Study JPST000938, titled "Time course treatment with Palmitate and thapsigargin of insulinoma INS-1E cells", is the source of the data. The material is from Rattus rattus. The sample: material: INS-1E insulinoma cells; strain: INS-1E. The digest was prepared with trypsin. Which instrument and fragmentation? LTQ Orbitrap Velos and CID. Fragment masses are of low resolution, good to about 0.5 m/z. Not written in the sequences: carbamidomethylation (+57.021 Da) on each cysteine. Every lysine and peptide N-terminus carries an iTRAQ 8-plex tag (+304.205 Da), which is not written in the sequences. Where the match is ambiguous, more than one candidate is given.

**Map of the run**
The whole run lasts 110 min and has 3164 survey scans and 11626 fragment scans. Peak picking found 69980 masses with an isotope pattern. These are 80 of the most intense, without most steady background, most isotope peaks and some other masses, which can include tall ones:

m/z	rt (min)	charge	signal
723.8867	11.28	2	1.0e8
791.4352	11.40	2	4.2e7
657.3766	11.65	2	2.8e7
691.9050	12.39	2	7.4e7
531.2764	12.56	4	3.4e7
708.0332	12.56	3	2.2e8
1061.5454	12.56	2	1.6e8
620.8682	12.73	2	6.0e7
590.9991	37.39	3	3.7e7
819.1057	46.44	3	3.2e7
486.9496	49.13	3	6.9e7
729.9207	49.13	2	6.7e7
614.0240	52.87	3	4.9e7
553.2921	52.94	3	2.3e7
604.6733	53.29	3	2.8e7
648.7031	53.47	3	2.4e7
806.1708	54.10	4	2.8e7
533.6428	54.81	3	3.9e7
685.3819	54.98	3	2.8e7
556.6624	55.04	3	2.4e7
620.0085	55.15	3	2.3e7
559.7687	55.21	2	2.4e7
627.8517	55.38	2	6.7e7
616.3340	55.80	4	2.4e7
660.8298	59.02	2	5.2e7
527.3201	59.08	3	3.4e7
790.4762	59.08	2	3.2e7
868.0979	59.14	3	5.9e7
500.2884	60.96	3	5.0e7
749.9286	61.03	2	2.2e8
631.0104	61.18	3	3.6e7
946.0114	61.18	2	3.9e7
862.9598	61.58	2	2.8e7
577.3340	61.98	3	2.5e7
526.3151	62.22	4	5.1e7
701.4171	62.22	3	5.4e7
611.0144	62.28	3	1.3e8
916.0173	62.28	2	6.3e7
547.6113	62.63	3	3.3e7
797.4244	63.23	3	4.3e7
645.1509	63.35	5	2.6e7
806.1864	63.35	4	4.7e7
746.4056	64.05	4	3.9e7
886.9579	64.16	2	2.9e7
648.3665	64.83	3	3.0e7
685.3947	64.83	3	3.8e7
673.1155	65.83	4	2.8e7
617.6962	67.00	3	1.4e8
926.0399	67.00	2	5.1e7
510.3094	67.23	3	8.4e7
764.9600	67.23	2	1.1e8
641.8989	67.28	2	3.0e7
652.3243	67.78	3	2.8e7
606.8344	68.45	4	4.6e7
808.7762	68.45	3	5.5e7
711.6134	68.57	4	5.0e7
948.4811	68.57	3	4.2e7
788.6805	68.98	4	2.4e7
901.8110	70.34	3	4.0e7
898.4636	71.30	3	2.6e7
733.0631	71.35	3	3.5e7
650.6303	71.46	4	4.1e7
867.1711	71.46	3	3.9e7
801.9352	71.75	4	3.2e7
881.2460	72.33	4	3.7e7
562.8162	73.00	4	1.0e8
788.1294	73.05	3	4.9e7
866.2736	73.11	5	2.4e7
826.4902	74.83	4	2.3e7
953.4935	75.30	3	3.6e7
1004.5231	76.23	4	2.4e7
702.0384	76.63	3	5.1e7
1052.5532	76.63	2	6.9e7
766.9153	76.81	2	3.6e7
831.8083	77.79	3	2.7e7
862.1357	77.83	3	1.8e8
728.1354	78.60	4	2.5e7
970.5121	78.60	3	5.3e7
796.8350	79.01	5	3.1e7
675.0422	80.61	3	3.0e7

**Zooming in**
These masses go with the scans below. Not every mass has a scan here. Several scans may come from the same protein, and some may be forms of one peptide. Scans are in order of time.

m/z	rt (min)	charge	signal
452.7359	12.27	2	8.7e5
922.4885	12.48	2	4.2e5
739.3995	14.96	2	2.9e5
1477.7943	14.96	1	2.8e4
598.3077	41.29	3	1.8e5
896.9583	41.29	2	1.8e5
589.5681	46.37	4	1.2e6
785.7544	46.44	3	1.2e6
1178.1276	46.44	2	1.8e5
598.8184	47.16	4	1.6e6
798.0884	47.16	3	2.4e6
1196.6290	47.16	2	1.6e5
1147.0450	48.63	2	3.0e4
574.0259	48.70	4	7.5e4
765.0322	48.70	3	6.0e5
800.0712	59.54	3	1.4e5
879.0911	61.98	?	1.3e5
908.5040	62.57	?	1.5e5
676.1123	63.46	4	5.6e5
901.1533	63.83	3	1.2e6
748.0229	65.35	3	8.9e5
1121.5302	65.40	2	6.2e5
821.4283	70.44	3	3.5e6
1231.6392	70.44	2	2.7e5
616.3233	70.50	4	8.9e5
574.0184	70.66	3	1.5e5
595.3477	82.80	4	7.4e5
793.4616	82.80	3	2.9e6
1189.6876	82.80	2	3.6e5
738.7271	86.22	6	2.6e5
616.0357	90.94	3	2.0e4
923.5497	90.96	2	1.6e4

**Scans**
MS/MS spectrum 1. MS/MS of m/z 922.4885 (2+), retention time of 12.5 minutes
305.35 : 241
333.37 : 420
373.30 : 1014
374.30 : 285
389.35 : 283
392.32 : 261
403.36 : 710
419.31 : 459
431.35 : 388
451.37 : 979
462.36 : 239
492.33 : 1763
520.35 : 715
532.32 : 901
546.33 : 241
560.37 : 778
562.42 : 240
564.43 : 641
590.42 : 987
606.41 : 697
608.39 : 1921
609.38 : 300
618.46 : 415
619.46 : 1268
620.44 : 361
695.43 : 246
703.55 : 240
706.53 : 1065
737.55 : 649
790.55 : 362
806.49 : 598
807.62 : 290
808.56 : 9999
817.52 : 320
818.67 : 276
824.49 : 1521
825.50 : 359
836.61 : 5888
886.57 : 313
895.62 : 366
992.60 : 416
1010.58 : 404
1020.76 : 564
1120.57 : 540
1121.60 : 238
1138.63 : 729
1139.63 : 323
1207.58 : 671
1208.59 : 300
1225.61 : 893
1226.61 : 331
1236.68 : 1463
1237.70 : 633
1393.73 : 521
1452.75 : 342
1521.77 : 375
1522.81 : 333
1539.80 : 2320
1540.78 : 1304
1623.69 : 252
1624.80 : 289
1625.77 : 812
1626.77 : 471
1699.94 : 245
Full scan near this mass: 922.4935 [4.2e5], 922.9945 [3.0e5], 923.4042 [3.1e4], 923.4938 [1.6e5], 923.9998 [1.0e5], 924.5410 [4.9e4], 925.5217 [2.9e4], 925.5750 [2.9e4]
Marked peaks:
mz,ion
451.37,y1 +K
619.46,y3 +PA
706.53,y4 +S
1020.76,y7 +VSQ
1236.68,y9 +SE
1452.75,y11 +TD
392.32,b1 +S
608.39,b3 +TD
695.43,b4 +S
824.49,b5 +E
1010.58,b7 +VS
1138.63,b8 +Q
1225.61,b9 +S
1393.73,b11 +PA
817.52,y5-NH3
590.42,b3-H2O
806.49,b5-H2O
992.60,b7-H2O
1120.57,b8-H2O
1207.58,b9-H2O
895.62,a6
609.38,b3 isotope
620.44,y3 isotope
807.62,b5-H2O isotope
825.50,b5 isotope
1139.63,b8 isotope
1226.61,b9 isotope
1237.70,y9 isotope
Suggested sequence: STDSEVSQSPAK (0.90)

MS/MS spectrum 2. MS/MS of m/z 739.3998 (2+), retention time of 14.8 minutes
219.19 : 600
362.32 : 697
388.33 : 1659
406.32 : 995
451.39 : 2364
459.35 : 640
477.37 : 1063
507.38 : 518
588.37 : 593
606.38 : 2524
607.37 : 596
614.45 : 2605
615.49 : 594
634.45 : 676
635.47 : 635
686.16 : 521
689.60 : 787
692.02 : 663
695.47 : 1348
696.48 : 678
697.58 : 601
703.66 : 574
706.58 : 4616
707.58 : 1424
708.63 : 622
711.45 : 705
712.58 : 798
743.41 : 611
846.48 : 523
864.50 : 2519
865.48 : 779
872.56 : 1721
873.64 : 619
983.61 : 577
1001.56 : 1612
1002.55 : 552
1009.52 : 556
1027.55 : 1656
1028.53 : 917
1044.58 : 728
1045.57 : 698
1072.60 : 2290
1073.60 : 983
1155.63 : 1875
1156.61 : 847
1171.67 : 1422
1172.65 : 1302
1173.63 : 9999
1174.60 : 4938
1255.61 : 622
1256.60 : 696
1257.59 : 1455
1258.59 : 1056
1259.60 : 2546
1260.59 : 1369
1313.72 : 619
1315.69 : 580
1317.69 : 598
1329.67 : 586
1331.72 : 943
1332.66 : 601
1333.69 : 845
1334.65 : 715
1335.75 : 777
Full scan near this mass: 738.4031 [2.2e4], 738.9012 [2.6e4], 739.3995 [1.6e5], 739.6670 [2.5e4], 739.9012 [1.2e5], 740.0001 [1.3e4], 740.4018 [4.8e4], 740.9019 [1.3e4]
Marked peaks:
mz,ion
451.39,y1 +K
614.45,y2 +Y
743.41,y3 +E
872.56,y4 +E
1001.56,y5 +E
1072.60,y6 +A
406.32,b1 +T
477.37,b2 +A
606.38,b3 +E
864.50,b5 +EE
1027.55,b6 +Y
983.61,y5-H2O
459.35,b2-H2O
588.37,b3-H2O
846.48,b5-H2O
1009.52,b6-H2O
607.37,b3 isotope
615.49,y2 isotope
865.48,b5 isotope
873.64,y4 isotope
1002.55,y5 isotope
1028.53,b6 isotope
1073.60,y6 isotope
Suggested sequence: TAEEEYK (0.99)

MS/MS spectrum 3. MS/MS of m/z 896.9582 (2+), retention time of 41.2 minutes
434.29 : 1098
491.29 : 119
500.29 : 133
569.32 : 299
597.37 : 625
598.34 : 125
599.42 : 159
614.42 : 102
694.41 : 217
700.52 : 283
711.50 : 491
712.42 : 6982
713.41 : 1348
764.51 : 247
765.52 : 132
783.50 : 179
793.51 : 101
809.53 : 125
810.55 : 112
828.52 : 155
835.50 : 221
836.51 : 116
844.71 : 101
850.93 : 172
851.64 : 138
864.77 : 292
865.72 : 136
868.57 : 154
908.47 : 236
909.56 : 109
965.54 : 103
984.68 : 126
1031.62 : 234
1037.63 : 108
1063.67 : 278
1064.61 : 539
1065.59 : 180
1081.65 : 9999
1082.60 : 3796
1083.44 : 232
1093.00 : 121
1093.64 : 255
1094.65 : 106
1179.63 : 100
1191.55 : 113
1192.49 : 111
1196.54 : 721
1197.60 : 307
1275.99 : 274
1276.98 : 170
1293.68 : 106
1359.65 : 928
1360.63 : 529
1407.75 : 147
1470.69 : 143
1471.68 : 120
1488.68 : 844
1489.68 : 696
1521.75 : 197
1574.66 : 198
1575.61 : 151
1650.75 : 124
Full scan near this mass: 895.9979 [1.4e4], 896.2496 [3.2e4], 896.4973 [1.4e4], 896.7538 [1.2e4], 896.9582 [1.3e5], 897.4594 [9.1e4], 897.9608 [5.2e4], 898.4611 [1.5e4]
Marked peaks:
mz,ion
500.29,y4
700.52,y6 +TV
1081.65,y10
1196.54,y11 +D
1359.65,y12 +Y
434.29,b1 +E
597.37,b2 +Y
712.42,b3 +D
908.47,b5 +PV
965.54,b6 +G
1093.64,b7 +Q
1293.68,b9 +TV
1407.75,b10 +N
1521.75,b11 +N
1063.67,y10-H2O
1064.61,y10-NH3
694.41,b3-H2O
569.32,a2
598.34,b2 isotope
713.41,b3 isotope
909.56,b5 isotope
1082.60,y10 isotope
1094.65,b7 isotope
1197.60,y11 isotope
1360.63,y12 isotope
Suggested sequence: EYDPVGQTVNNPR (0.99)

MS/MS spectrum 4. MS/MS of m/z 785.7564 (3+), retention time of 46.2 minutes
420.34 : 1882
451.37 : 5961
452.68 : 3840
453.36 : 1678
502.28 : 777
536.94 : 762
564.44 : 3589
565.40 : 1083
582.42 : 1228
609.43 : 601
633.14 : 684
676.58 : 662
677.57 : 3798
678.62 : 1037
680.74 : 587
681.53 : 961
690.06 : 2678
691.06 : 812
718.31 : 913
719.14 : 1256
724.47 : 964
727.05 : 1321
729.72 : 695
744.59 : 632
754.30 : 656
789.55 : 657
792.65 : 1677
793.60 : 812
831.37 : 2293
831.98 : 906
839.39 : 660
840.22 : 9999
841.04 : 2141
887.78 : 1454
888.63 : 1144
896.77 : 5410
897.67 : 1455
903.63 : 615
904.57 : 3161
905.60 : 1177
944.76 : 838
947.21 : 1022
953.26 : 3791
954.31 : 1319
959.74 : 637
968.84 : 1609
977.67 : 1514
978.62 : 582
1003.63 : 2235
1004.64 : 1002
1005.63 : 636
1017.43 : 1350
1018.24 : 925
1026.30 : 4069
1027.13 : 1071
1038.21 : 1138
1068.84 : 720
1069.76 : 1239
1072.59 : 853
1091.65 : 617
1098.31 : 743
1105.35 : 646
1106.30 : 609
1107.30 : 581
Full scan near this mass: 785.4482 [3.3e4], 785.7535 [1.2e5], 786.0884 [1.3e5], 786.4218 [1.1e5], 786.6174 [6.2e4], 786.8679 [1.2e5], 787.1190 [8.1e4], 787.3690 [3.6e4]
Marked peaks:
mz,ion
451.37,y1 +K
564.44,y2 +I
677.57,y3 +L
792.65,y4 +D
977.67,y6 +GQ
1091.65,y7 +N
968.84,y14++
420.34,b1 +D
789.55,b4 +RVN
904.57,b5 +D
452.68,b5++
1003.63,b6 +V
502.28,b6++
582.42,b7++ +C
633.14,b8++ +T
690.06,b9++ +N
840.22,b12++ +GQD
896.77,b13++ +L
953.26,b14++ +I
903.63,y5-NH3
565.40,y2 isotope
678.62,y3 isotope
793.60,y4 isotope
905.60,b5 isotope
978.62,y6 isotope
1004.64,b6 isotope
Suggested sequence: DRVNDVCTNGQDLIK (0.99)

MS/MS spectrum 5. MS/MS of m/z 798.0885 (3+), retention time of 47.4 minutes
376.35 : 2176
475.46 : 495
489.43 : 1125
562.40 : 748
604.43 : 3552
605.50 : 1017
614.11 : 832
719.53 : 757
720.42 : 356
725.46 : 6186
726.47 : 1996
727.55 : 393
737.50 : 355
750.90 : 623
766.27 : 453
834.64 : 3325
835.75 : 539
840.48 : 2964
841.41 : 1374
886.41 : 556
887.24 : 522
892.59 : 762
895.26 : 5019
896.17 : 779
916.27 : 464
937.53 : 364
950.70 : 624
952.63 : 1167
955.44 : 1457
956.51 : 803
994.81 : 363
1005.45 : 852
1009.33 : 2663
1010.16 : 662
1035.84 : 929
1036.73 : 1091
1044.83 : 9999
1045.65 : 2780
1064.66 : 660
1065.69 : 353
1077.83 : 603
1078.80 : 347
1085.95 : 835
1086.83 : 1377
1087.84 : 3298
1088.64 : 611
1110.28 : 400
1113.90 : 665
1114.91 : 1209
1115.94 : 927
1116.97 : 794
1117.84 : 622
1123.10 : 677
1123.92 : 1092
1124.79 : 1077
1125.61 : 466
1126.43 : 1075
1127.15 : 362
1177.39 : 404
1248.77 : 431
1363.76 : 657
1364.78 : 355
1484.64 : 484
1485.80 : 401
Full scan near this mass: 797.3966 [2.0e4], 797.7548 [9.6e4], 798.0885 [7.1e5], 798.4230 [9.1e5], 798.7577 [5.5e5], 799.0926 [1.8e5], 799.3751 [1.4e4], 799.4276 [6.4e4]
Marked peaks:
mz,ion
475.46,y4
562.40,y5 +S
725.46,y6 +Y
840.48,y7 +D
955.44,y8 +D
750.90,y10++ +LK
895.26,y13++ +SSN
952.63,y14++ +D
1009.33,y15++ +I
376.35,b1 +A
489.43,b2 +I
604.43,b3 +D
892.59,b6 +SSN
719.53,b8++ +LK
834.64,b10++ +DD
916.27,b11++ +Y
937.53,y8-H2O
950.70,b12-H2O++
1036.73,b14-H2O++
605.50,b3 isotope
726.47,y6 isotope
841.41,y7 isotope
956.51,y8 isotope
Suggested sequence: AIDSSNLKDDYSTAQR (0.99)

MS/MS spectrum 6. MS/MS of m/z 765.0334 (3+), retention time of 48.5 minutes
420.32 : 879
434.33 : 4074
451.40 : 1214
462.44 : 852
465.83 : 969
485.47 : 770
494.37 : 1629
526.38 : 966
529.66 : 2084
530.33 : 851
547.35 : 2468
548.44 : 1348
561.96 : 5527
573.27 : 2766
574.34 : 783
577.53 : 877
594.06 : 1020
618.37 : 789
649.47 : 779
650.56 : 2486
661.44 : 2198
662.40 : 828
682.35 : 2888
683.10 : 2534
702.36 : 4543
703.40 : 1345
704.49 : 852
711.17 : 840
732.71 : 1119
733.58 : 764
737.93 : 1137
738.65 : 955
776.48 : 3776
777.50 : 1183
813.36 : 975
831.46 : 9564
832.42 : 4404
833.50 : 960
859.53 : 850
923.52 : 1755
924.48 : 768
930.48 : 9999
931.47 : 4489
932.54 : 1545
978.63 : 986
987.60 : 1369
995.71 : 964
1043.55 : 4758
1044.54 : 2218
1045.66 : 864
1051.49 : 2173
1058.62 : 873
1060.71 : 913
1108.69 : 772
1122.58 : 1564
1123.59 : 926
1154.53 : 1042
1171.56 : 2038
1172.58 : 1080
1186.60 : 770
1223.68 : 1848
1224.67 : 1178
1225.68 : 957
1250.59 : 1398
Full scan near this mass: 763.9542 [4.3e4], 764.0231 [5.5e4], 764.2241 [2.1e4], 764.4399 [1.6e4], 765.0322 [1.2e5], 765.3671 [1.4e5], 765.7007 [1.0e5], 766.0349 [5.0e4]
Marked peaks:
mz,ion
573.27,y4
702.36,y5 +E
831.46,y6 +E
930.48,y7 +V
465.83,y7++
1043.55,y8 +L
1171.56,y9 +Q
434.33,b1 +E
547.35,b2 +L
661.44,b3 +N
776.48,b4 +D
923.52,b5 +M(ox)
1122.58,b7 +QA
561.96,b7++
1250.59,b8 +Q
682.35,b9++ +L
813.36,y6-H2O
1154.53,y9-NH3
574.34,y4 isotope
662.40,b3 isotope
703.40,y5 isotope
777.50,b4 isotope
832.42,y6 isotope
924.48,b5 isotope
931.47,y7 isotope
1044.54,y8 isotope
1123.59,b7 isotope
1172.58,y9 isotope
Suggested sequence: ELNDM(ox)QAQLVEECTHR (0.99)

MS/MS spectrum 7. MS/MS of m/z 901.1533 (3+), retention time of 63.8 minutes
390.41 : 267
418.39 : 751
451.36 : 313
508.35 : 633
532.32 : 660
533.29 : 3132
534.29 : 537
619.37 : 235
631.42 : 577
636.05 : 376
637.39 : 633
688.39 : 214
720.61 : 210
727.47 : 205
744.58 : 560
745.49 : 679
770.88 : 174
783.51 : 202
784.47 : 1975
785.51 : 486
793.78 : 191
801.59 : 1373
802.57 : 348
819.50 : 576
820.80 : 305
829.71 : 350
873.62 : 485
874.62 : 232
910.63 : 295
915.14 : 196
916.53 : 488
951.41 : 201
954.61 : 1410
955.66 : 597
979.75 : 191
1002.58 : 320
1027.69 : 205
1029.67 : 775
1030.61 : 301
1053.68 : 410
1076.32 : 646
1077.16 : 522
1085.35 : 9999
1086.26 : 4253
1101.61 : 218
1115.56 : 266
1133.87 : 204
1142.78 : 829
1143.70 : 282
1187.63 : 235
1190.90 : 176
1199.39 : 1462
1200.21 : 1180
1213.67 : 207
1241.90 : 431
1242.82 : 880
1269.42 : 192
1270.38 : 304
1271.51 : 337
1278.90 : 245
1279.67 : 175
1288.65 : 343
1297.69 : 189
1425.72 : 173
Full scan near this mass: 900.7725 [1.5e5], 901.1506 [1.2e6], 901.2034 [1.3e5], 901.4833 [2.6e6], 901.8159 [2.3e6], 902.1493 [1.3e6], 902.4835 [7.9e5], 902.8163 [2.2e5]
Marked peaks:
mz,ion
744.58,y7
873.62,y8 +E
1002.58,y9 +E
1085.35,y20++
1142.78,y21++ +D
418.39,b1 +L
533.29,b2 +D
829.71,b5 +PAQ
916.53,b6 +S
1213.67,b9-NH3
390.41,a1
801.59,a5
534.29,b2 isotope
874.62,y8 isotope
Suggested sequence: LDPAQSASRENLLEEQGSIALR (0.90)

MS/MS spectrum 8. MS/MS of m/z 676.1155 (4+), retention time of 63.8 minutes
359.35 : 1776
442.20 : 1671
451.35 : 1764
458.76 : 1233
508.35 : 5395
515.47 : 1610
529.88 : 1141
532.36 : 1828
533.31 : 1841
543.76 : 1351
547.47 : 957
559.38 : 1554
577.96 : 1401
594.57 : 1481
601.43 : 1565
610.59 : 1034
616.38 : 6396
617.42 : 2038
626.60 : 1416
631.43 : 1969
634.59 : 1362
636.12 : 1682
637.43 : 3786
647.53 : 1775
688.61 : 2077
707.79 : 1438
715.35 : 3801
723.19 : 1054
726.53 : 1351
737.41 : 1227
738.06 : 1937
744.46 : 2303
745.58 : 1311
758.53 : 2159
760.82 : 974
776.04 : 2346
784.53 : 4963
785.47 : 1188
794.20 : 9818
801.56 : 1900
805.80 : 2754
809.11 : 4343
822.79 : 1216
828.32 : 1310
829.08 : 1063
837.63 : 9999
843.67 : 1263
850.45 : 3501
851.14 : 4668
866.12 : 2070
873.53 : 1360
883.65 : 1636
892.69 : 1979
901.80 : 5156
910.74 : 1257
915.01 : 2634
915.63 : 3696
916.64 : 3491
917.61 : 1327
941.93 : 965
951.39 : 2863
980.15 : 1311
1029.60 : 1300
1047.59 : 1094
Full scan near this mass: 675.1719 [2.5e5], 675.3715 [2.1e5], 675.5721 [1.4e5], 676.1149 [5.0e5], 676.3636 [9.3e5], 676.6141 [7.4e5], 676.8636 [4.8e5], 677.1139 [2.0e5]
Same neutral mass as scan 7, at another charge and at about the same time. Shared peaks include scan 7's b2, y7 and y8.
Marked peaks:
mz,ion
359.35,y3 +ALR
559.38,y5 +SI
616.38,y6 +G
744.46,y7 +Q
873.53,y8 +E
533.31,b2 +LD
737.41,b11++
794.20,b12++ +L
850.45,b13++ +L
915.01,b14++ +E
617.42,y6 isotope
745.58,y7 isotope
Suggested sequence: LDPAQSASRENLLEEQGSIALR (0.99)

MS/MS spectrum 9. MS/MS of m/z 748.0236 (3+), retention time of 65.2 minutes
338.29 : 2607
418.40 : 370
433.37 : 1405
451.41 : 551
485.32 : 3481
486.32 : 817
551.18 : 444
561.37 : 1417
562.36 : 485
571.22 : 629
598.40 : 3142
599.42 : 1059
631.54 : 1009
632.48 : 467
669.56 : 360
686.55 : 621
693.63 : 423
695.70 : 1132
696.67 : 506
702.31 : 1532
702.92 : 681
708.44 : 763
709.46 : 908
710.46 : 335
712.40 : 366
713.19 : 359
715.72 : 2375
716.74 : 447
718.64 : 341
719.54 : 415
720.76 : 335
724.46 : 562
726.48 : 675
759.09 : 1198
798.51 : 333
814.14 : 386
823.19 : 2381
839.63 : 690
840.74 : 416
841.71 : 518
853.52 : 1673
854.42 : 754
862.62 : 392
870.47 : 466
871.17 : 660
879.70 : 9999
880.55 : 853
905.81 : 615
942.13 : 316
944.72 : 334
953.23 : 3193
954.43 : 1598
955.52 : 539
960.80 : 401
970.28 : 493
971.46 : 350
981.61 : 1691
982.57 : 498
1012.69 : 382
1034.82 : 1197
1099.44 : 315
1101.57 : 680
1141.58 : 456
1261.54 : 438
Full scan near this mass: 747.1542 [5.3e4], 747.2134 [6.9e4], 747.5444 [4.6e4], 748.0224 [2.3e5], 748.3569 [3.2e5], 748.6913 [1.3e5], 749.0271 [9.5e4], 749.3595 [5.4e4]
Marked peaks:
mz,ion
338.29,y2 +YR
485.32,y3 +F
598.40,y4 +L
726.48,y5 +Q
839.63,y6 +L
1101.57,y8 +M(ox)D
631.54,y9++ +C
695.70,y10++ +Q
433.37,b1 +Q
561.37,b2 +Q
724.46,b3 +Y
853.52,b4 +E
981.61,b5 +Q
1141.58,b6 +C
702.31,b8++ +M(ox)D
759.09,b9++ +L
823.19,b10++ +Q
879.70,b11++ +L
953.23,b12++ +F
1034.82,b13++ +Y
708.44,y5-H2O
709.46,y5-NH3
486.32,y3 isotope
562.36,b2 isotope
599.42,y4 isotope
710.46,y5-NH3 isotope
840.74,y6 isotope
854.42,b4 isotope
982.57,b5 isotope
Suggested sequence: QQYEQCM(ox)DLQLFYR (0.99)

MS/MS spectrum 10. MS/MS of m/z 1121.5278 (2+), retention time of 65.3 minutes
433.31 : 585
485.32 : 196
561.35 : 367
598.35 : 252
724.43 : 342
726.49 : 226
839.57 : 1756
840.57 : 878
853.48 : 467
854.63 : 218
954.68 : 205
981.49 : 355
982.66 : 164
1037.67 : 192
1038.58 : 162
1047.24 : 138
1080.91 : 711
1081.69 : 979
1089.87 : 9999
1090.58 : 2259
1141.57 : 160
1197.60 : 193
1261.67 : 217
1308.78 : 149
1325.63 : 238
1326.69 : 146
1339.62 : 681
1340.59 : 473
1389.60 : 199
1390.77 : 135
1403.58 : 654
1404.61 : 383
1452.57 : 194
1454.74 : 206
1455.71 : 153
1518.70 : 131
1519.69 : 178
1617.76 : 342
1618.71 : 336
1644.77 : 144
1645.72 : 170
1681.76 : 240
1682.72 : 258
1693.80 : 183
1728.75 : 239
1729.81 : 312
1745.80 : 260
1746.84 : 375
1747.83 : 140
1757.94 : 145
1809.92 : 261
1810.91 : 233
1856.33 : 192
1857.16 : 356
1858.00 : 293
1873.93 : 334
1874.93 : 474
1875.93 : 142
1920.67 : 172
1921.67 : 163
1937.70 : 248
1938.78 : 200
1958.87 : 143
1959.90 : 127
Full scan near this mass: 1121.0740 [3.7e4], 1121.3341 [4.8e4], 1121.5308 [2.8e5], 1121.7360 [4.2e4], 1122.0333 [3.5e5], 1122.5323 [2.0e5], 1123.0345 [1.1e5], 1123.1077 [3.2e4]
The same neutral mass as scan 9, in a different charge state and at about the same time. Shared peaks include that scan's b3, b4, b5, b6, y3, y4, y5 and y6.
Marked peaks:
mz,ion
485.32,y3 +FYR
598.35,y4 +L
726.49,y5 +Q
839.57,y6 +L
954.68,y7 +D
1261.67,y9 +CM(ox)
1681.76,y12 +YEQ
1809.92,y13 +Q
433.31,b1 +Q
561.35,b2 +Q
724.43,b3 +Y
853.48,b4 +E
981.49,b5 +Q
1141.57,b6 +C
1403.58,b8 +M(ox)D
1644.77,b10 +LQ
1729.81,a11
840.57,y6 isotope
854.63,b4 isotope
982.66,b5 isotope
1404.61,b8 isotope
1645.72,b10 isotope
1682.72,y12 isotope
1810.91,y13 isotope
Suggested sequence: QQYEQCM(ox)DLQLFYR (0.99)

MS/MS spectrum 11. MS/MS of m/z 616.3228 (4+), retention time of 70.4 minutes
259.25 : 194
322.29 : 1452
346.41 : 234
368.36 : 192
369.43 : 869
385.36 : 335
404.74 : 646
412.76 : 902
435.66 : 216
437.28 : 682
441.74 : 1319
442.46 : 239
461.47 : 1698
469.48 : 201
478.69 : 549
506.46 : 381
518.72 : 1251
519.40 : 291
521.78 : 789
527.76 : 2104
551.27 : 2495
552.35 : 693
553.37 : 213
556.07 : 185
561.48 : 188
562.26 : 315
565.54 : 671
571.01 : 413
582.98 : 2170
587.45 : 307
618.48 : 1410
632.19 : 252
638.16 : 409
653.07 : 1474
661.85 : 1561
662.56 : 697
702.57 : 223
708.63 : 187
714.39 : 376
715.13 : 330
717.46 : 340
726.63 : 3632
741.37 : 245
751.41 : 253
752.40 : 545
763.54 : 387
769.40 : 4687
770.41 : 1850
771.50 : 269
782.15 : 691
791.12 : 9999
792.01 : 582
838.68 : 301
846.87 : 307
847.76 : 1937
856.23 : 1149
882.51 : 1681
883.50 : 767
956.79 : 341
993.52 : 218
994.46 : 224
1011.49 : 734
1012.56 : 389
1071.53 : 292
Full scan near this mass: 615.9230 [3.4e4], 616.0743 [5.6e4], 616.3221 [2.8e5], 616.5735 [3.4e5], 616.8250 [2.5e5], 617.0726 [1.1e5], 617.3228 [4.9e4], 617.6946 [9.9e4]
Marked peaks:
mz,ion
322.29,y2 +FR
437.28,y3 +D
551.27,y4 +N
769.40,y5 +W(diox)
882.51,y6 +I
441.74,y6++
1011.49,y7 +E
506.46,y7++
571.01,y8++ +E
369.43,b1++ +K
461.47,b3++ +AL
582.98,b5++ +DQ
618.48,b6++ +A
661.85,b7++ +S
726.63,b8++ +E
791.12,b9++ +E
847.76,b10++ +I
751.41,y5-H2O
752.40,y5-NH3
993.52,y7-H2O
994.46,y7-NH3
653.07,b7-H2O++
552.35,y4 isotope
770.41,y5 isotope
883.50,y6 isotope
1012.56,y7 isotope
Suggested sequence: KALDQASEEIW(diox)NDFR (0.90)

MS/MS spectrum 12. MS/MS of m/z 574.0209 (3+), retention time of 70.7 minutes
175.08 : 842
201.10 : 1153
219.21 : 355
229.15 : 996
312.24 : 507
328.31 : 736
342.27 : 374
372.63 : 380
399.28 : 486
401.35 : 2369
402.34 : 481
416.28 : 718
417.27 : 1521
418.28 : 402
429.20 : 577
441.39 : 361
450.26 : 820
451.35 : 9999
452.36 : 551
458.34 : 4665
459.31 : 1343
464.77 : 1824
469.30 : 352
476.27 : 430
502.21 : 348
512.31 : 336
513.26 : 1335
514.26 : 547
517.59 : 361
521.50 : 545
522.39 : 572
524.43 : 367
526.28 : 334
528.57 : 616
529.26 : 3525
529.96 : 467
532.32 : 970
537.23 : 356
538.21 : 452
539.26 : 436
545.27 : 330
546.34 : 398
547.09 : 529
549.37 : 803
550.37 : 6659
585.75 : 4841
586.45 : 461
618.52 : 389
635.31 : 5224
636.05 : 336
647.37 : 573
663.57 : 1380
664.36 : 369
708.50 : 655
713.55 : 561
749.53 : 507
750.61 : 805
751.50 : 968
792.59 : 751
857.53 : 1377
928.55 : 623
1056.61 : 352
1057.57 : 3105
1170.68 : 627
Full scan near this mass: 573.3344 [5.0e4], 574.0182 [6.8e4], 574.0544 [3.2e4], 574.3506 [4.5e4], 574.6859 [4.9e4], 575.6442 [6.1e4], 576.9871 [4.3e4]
Marked peaks:
mz,ion
451.35,y1 +K
550.37,y2 +V
663.57,y3 +L
792.59,y4 +E
532.32,b2 +VQ
647.37,b3 +D
857.53,b5 +PL
928.55,b6 +A
464.77,b6++
1057.57,b7 +E
529.26,b7++
1170.68,b8 +L
585.75,b8++
635.31,b9++ +V
452.36,y1 isotope
Suggested sequence: VQDPLAELVK (0.99)

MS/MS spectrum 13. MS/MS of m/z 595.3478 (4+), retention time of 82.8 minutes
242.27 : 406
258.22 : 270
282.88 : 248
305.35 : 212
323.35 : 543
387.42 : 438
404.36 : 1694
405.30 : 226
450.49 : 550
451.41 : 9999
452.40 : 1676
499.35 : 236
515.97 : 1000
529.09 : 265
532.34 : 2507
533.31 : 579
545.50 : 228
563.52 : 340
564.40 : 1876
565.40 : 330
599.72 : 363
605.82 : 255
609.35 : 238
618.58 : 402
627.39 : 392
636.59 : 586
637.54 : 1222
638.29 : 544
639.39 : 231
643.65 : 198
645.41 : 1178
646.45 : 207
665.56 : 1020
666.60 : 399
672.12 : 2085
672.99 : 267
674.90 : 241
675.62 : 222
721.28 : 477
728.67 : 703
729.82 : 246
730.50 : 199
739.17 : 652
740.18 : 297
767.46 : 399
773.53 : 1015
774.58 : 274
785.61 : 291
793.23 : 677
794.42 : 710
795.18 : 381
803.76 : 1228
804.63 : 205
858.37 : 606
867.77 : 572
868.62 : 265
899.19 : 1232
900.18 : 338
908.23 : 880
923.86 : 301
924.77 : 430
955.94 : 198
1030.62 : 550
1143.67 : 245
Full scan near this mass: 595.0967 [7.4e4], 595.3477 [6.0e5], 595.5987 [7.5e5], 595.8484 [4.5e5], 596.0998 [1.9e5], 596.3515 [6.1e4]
Marked peaks:
mz,ion
451.41,y1 +K
564.40,y2 +L
665.56,y3 +T
618.58,y8++
674.90,y9++ +L
739.17,y10++ +Q
803.76,y11++ +E
404.36,b1 +V
532.34,b2 +Q
645.41,b3 +L
773.53,b4 +Q
1030.62,b6 +EQ
515.97,b6++
1143.67,b7 +L
672.12,b9++ +QA
908.23,b13++
899.19,b13-H2O++
405.30,b1 isotope
452.40,y1 isotope
533.31,b2 isotope
565.40,y2 isotope
646.45,b3 isotope
666.60,y3 isotope
774.58,b4 isotope
Suggested sequence: VQLQEQLQALEETLK (0.99)

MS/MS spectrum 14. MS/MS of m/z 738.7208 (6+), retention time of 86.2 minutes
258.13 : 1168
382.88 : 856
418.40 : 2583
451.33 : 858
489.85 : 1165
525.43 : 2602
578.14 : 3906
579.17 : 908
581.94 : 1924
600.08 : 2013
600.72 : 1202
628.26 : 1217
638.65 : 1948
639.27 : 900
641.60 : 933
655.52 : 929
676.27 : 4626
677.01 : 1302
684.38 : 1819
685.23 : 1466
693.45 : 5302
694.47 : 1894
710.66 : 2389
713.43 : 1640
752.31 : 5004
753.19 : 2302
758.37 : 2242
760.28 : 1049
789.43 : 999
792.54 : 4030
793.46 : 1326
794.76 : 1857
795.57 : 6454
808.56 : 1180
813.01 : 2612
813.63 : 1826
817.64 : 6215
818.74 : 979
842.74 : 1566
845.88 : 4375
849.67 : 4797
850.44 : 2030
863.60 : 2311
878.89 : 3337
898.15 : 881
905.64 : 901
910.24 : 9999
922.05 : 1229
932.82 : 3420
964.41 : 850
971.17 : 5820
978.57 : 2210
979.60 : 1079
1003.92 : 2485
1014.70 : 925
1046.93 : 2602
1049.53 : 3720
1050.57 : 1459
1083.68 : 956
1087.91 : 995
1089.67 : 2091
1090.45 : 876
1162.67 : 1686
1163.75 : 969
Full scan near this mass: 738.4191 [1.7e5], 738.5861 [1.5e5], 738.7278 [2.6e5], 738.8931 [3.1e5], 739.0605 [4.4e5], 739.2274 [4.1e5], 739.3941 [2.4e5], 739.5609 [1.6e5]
Marked peaks:
mz,ion
817.64,y4
795.57,y15+++
878.89,y17+++ +SY
1089.67,y22+++
418.40,b1 +L
693.45,b3 +CD
792.54,b4 +V
978.57,b6 +GE
1049.53,b7 +A
1162.67,b8 +I
1087.91,b16++
849.67,b5 or y16+++
694.47,b3 isotope
793.46,b4 isotope
818.74,y4 isotope
979.60,b6 isotope
1050.57,b7 isotope
1163.75,b8 isotope
Suggested sequence: LCDVGEAIQEVM(ox)ESYEVEIDGKTYQVKPIR (0.90)

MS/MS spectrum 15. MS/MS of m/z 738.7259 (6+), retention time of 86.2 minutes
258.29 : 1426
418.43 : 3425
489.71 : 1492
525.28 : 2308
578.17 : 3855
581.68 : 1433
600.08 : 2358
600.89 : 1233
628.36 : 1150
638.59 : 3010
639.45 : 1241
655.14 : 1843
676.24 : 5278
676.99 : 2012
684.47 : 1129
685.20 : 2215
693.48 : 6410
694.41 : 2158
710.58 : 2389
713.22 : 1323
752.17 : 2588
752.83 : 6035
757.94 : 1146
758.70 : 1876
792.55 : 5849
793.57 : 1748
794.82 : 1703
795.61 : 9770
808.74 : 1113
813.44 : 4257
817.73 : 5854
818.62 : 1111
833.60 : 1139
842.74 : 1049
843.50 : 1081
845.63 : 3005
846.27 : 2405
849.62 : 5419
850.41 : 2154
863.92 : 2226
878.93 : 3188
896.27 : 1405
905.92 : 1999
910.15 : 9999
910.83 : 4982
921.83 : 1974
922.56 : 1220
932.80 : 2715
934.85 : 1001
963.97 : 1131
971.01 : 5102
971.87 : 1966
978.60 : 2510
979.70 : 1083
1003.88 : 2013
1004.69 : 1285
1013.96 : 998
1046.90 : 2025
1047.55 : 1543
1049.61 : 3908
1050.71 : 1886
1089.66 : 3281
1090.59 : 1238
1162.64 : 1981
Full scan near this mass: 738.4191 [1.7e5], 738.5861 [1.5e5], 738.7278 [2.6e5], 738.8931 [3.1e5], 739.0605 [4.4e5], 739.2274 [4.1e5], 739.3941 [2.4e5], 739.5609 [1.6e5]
Same precursor as scan 14 and at about the same time. The peaks in common include that scan's b4, b6, b7, b8, y4, y15+++, y17+++ and y22+++.
Marked peaks:
mz,ion
817.73,y4
655.14,y8++
795.61,y15+++
878.93,y17+++ +SY
971.01,y19+++ +M(ox)E
1089.66,y22+++ +QEV
418.43,b1 +L
693.48,b3 +CD
792.55,b4 +V
978.60,b6 +GE
1049.61,b7 +A
1162.64,b8 +I
849.62,b5 or y16+++
1013.96,y12++ or b15-H2O++
694.41,b3 isotope
793.57,b4 isotope
818.62,y4 isotope
979.70,b6 isotope
1050.71,b7 isotope
Suggested sequence: LCDVGEAIQEVM(ox)ESYEVEIDGKTYQVKPIR (0.99)

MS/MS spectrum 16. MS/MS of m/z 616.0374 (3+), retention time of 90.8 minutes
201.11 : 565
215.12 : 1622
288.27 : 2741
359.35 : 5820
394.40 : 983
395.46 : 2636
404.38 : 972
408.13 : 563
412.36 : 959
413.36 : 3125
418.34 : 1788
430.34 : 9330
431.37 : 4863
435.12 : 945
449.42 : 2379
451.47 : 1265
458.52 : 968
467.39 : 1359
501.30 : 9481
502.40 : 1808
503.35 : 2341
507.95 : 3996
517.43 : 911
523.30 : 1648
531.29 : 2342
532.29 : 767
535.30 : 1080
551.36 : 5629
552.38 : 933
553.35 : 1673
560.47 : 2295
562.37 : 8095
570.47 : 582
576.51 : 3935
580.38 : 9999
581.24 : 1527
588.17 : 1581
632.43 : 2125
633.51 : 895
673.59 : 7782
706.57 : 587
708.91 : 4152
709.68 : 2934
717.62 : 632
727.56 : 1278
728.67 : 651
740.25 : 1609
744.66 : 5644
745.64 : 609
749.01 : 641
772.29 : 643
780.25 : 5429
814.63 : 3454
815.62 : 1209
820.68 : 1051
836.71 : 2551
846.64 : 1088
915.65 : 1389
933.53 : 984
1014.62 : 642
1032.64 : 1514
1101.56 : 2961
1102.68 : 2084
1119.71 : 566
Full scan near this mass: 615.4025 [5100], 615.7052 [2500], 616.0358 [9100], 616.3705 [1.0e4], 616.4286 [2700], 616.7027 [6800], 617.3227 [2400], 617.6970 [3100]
Marked peaks:
mz,ion
288.27,y2 +LR
359.35,y3 +A
430.34,y4 +A
501.30,y5 +A
727.56,y7 +LL
814.63,y8 +S
408.13,y8++
418.34,b1 +L
531.29,b2 +I
717.62,b4 +AD
846.64,b5 +E
933.53,b6 +S
1032.64,b7 +V
1119.71,b8 +S
560.47,b8++
673.59,b10++ +LL
708.91,b11++ +A
744.66,b12++ +A
780.25,b13++ +A
836.71,b14++ +L
412.36,y4-H2O
915.65,b6-H2O
1014.62,b7-H2O
507.95,b7-H2O++
551.36,b8-H2O++
503.35,a2
502.40,y5 isotope
532.29,b2 isotope
728.67,y7 isotope
815.62,y8 isotope
Suggested sequence: LIADESVSLLAAALR (0.99)

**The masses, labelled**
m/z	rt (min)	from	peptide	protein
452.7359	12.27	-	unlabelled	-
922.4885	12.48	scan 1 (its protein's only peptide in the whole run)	STDSEVSQSPAK	Cnot3 (rests on one peptide)
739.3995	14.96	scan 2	TAEEEYK	Rock1
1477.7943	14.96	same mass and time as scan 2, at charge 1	TAEEEYK	Rock1
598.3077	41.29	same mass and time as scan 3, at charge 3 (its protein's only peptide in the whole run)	EYDPVGQTVNNPR	Cse1l (rests on one peptide)
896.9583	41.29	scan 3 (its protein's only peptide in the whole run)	EYDPVGQTVNNPR	Cse1l (rests on one peptide)
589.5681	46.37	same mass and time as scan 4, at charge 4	DRVNDVCTNGQDLIK	Sptan1
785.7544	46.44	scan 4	DRVNDVCTNGQDLIK	Sptan1
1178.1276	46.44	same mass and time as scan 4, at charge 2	DRVNDVCTNGQDLIK	Sptan1
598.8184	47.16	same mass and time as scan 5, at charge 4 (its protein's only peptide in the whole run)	AIDSSNLKDDYSTAQR	Pcid2 (rests on one peptide)
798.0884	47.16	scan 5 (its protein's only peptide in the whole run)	AIDSSNLKDDYSTAQR	Pcid2 (rests on one peptide)
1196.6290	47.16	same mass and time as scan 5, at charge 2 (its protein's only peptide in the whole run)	AIDSSNLKDDYSTAQR	Pcid2 (rests on one peptide)
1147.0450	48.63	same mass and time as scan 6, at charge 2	ELNDM(ox)QAQLVEECTHR	Rock1
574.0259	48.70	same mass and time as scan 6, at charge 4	ELNDM(ox)QAQLVEECTHR	Rock1
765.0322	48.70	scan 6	ELNDM(ox)QAQLVEECTHR	Rock1
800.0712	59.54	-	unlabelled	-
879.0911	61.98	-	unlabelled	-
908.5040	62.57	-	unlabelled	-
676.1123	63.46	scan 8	LDPAQSASRENLLEEQGSIALR	Sptan1
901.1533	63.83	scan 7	LDPAQSASRENLLEEQGSIALR	Sptan1
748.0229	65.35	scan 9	QQYEQCM(ox)DLQLFYR	Sptan1
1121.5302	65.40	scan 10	QQYEQCM(ox)DLQLFYR	Sptan1
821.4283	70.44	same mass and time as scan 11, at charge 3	KALDQASEEIW(diox)NDFR	Metap2
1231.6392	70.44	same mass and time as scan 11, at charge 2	KALDQASEEIW(diox)NDFR	Metap2
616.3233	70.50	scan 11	KALDQASEEIW(diox)NDFR	Metap2
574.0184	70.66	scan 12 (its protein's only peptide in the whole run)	VQDPLAELVK	Srbd1 (rests on one peptide)
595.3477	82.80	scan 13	VQLQEQLQALEETLK	Numa1
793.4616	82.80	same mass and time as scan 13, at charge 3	VQLQEQLQALEETLK	Numa1
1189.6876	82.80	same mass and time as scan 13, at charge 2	VQLQEQLQALEETLK	Numa1
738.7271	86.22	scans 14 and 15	LCDVGEAIQEVM(ox)ESYEVEIDGKTYQVKPIR	Metap2
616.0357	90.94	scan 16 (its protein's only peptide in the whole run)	LIADESVSLLAAALR	Mthfd1l (rests on one peptide)
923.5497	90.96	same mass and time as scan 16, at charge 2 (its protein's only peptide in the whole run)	LIADESVSLLAAALR	Mthfd1l (rests on one peptide)

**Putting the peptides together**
- Scans 2 and 6: 2 peptides of Rho-associated protein kinase 1 (Rock1, Q63644, Rattus norvegicus). These scans cover residues 968-974 and 1058-1073 of its 1369 residues.
- Scans 4, 7, 8, 9 and 10: 3 peptides of Spectrin alpha chain, non-erythrocytic 1 (Sptan1, P16086, Rattus norvegicus). These scans cover residues 461-474, 1024-1045 and 1924-1938 of its 2472 residues.
- Scans 11, 14 and 15: 2 peptides of Methionine aminopeptidase 2 (Metap2, P38062, Rattus norvegicus). These scans cover residues 156-170 and 297-326 of its 478 residues.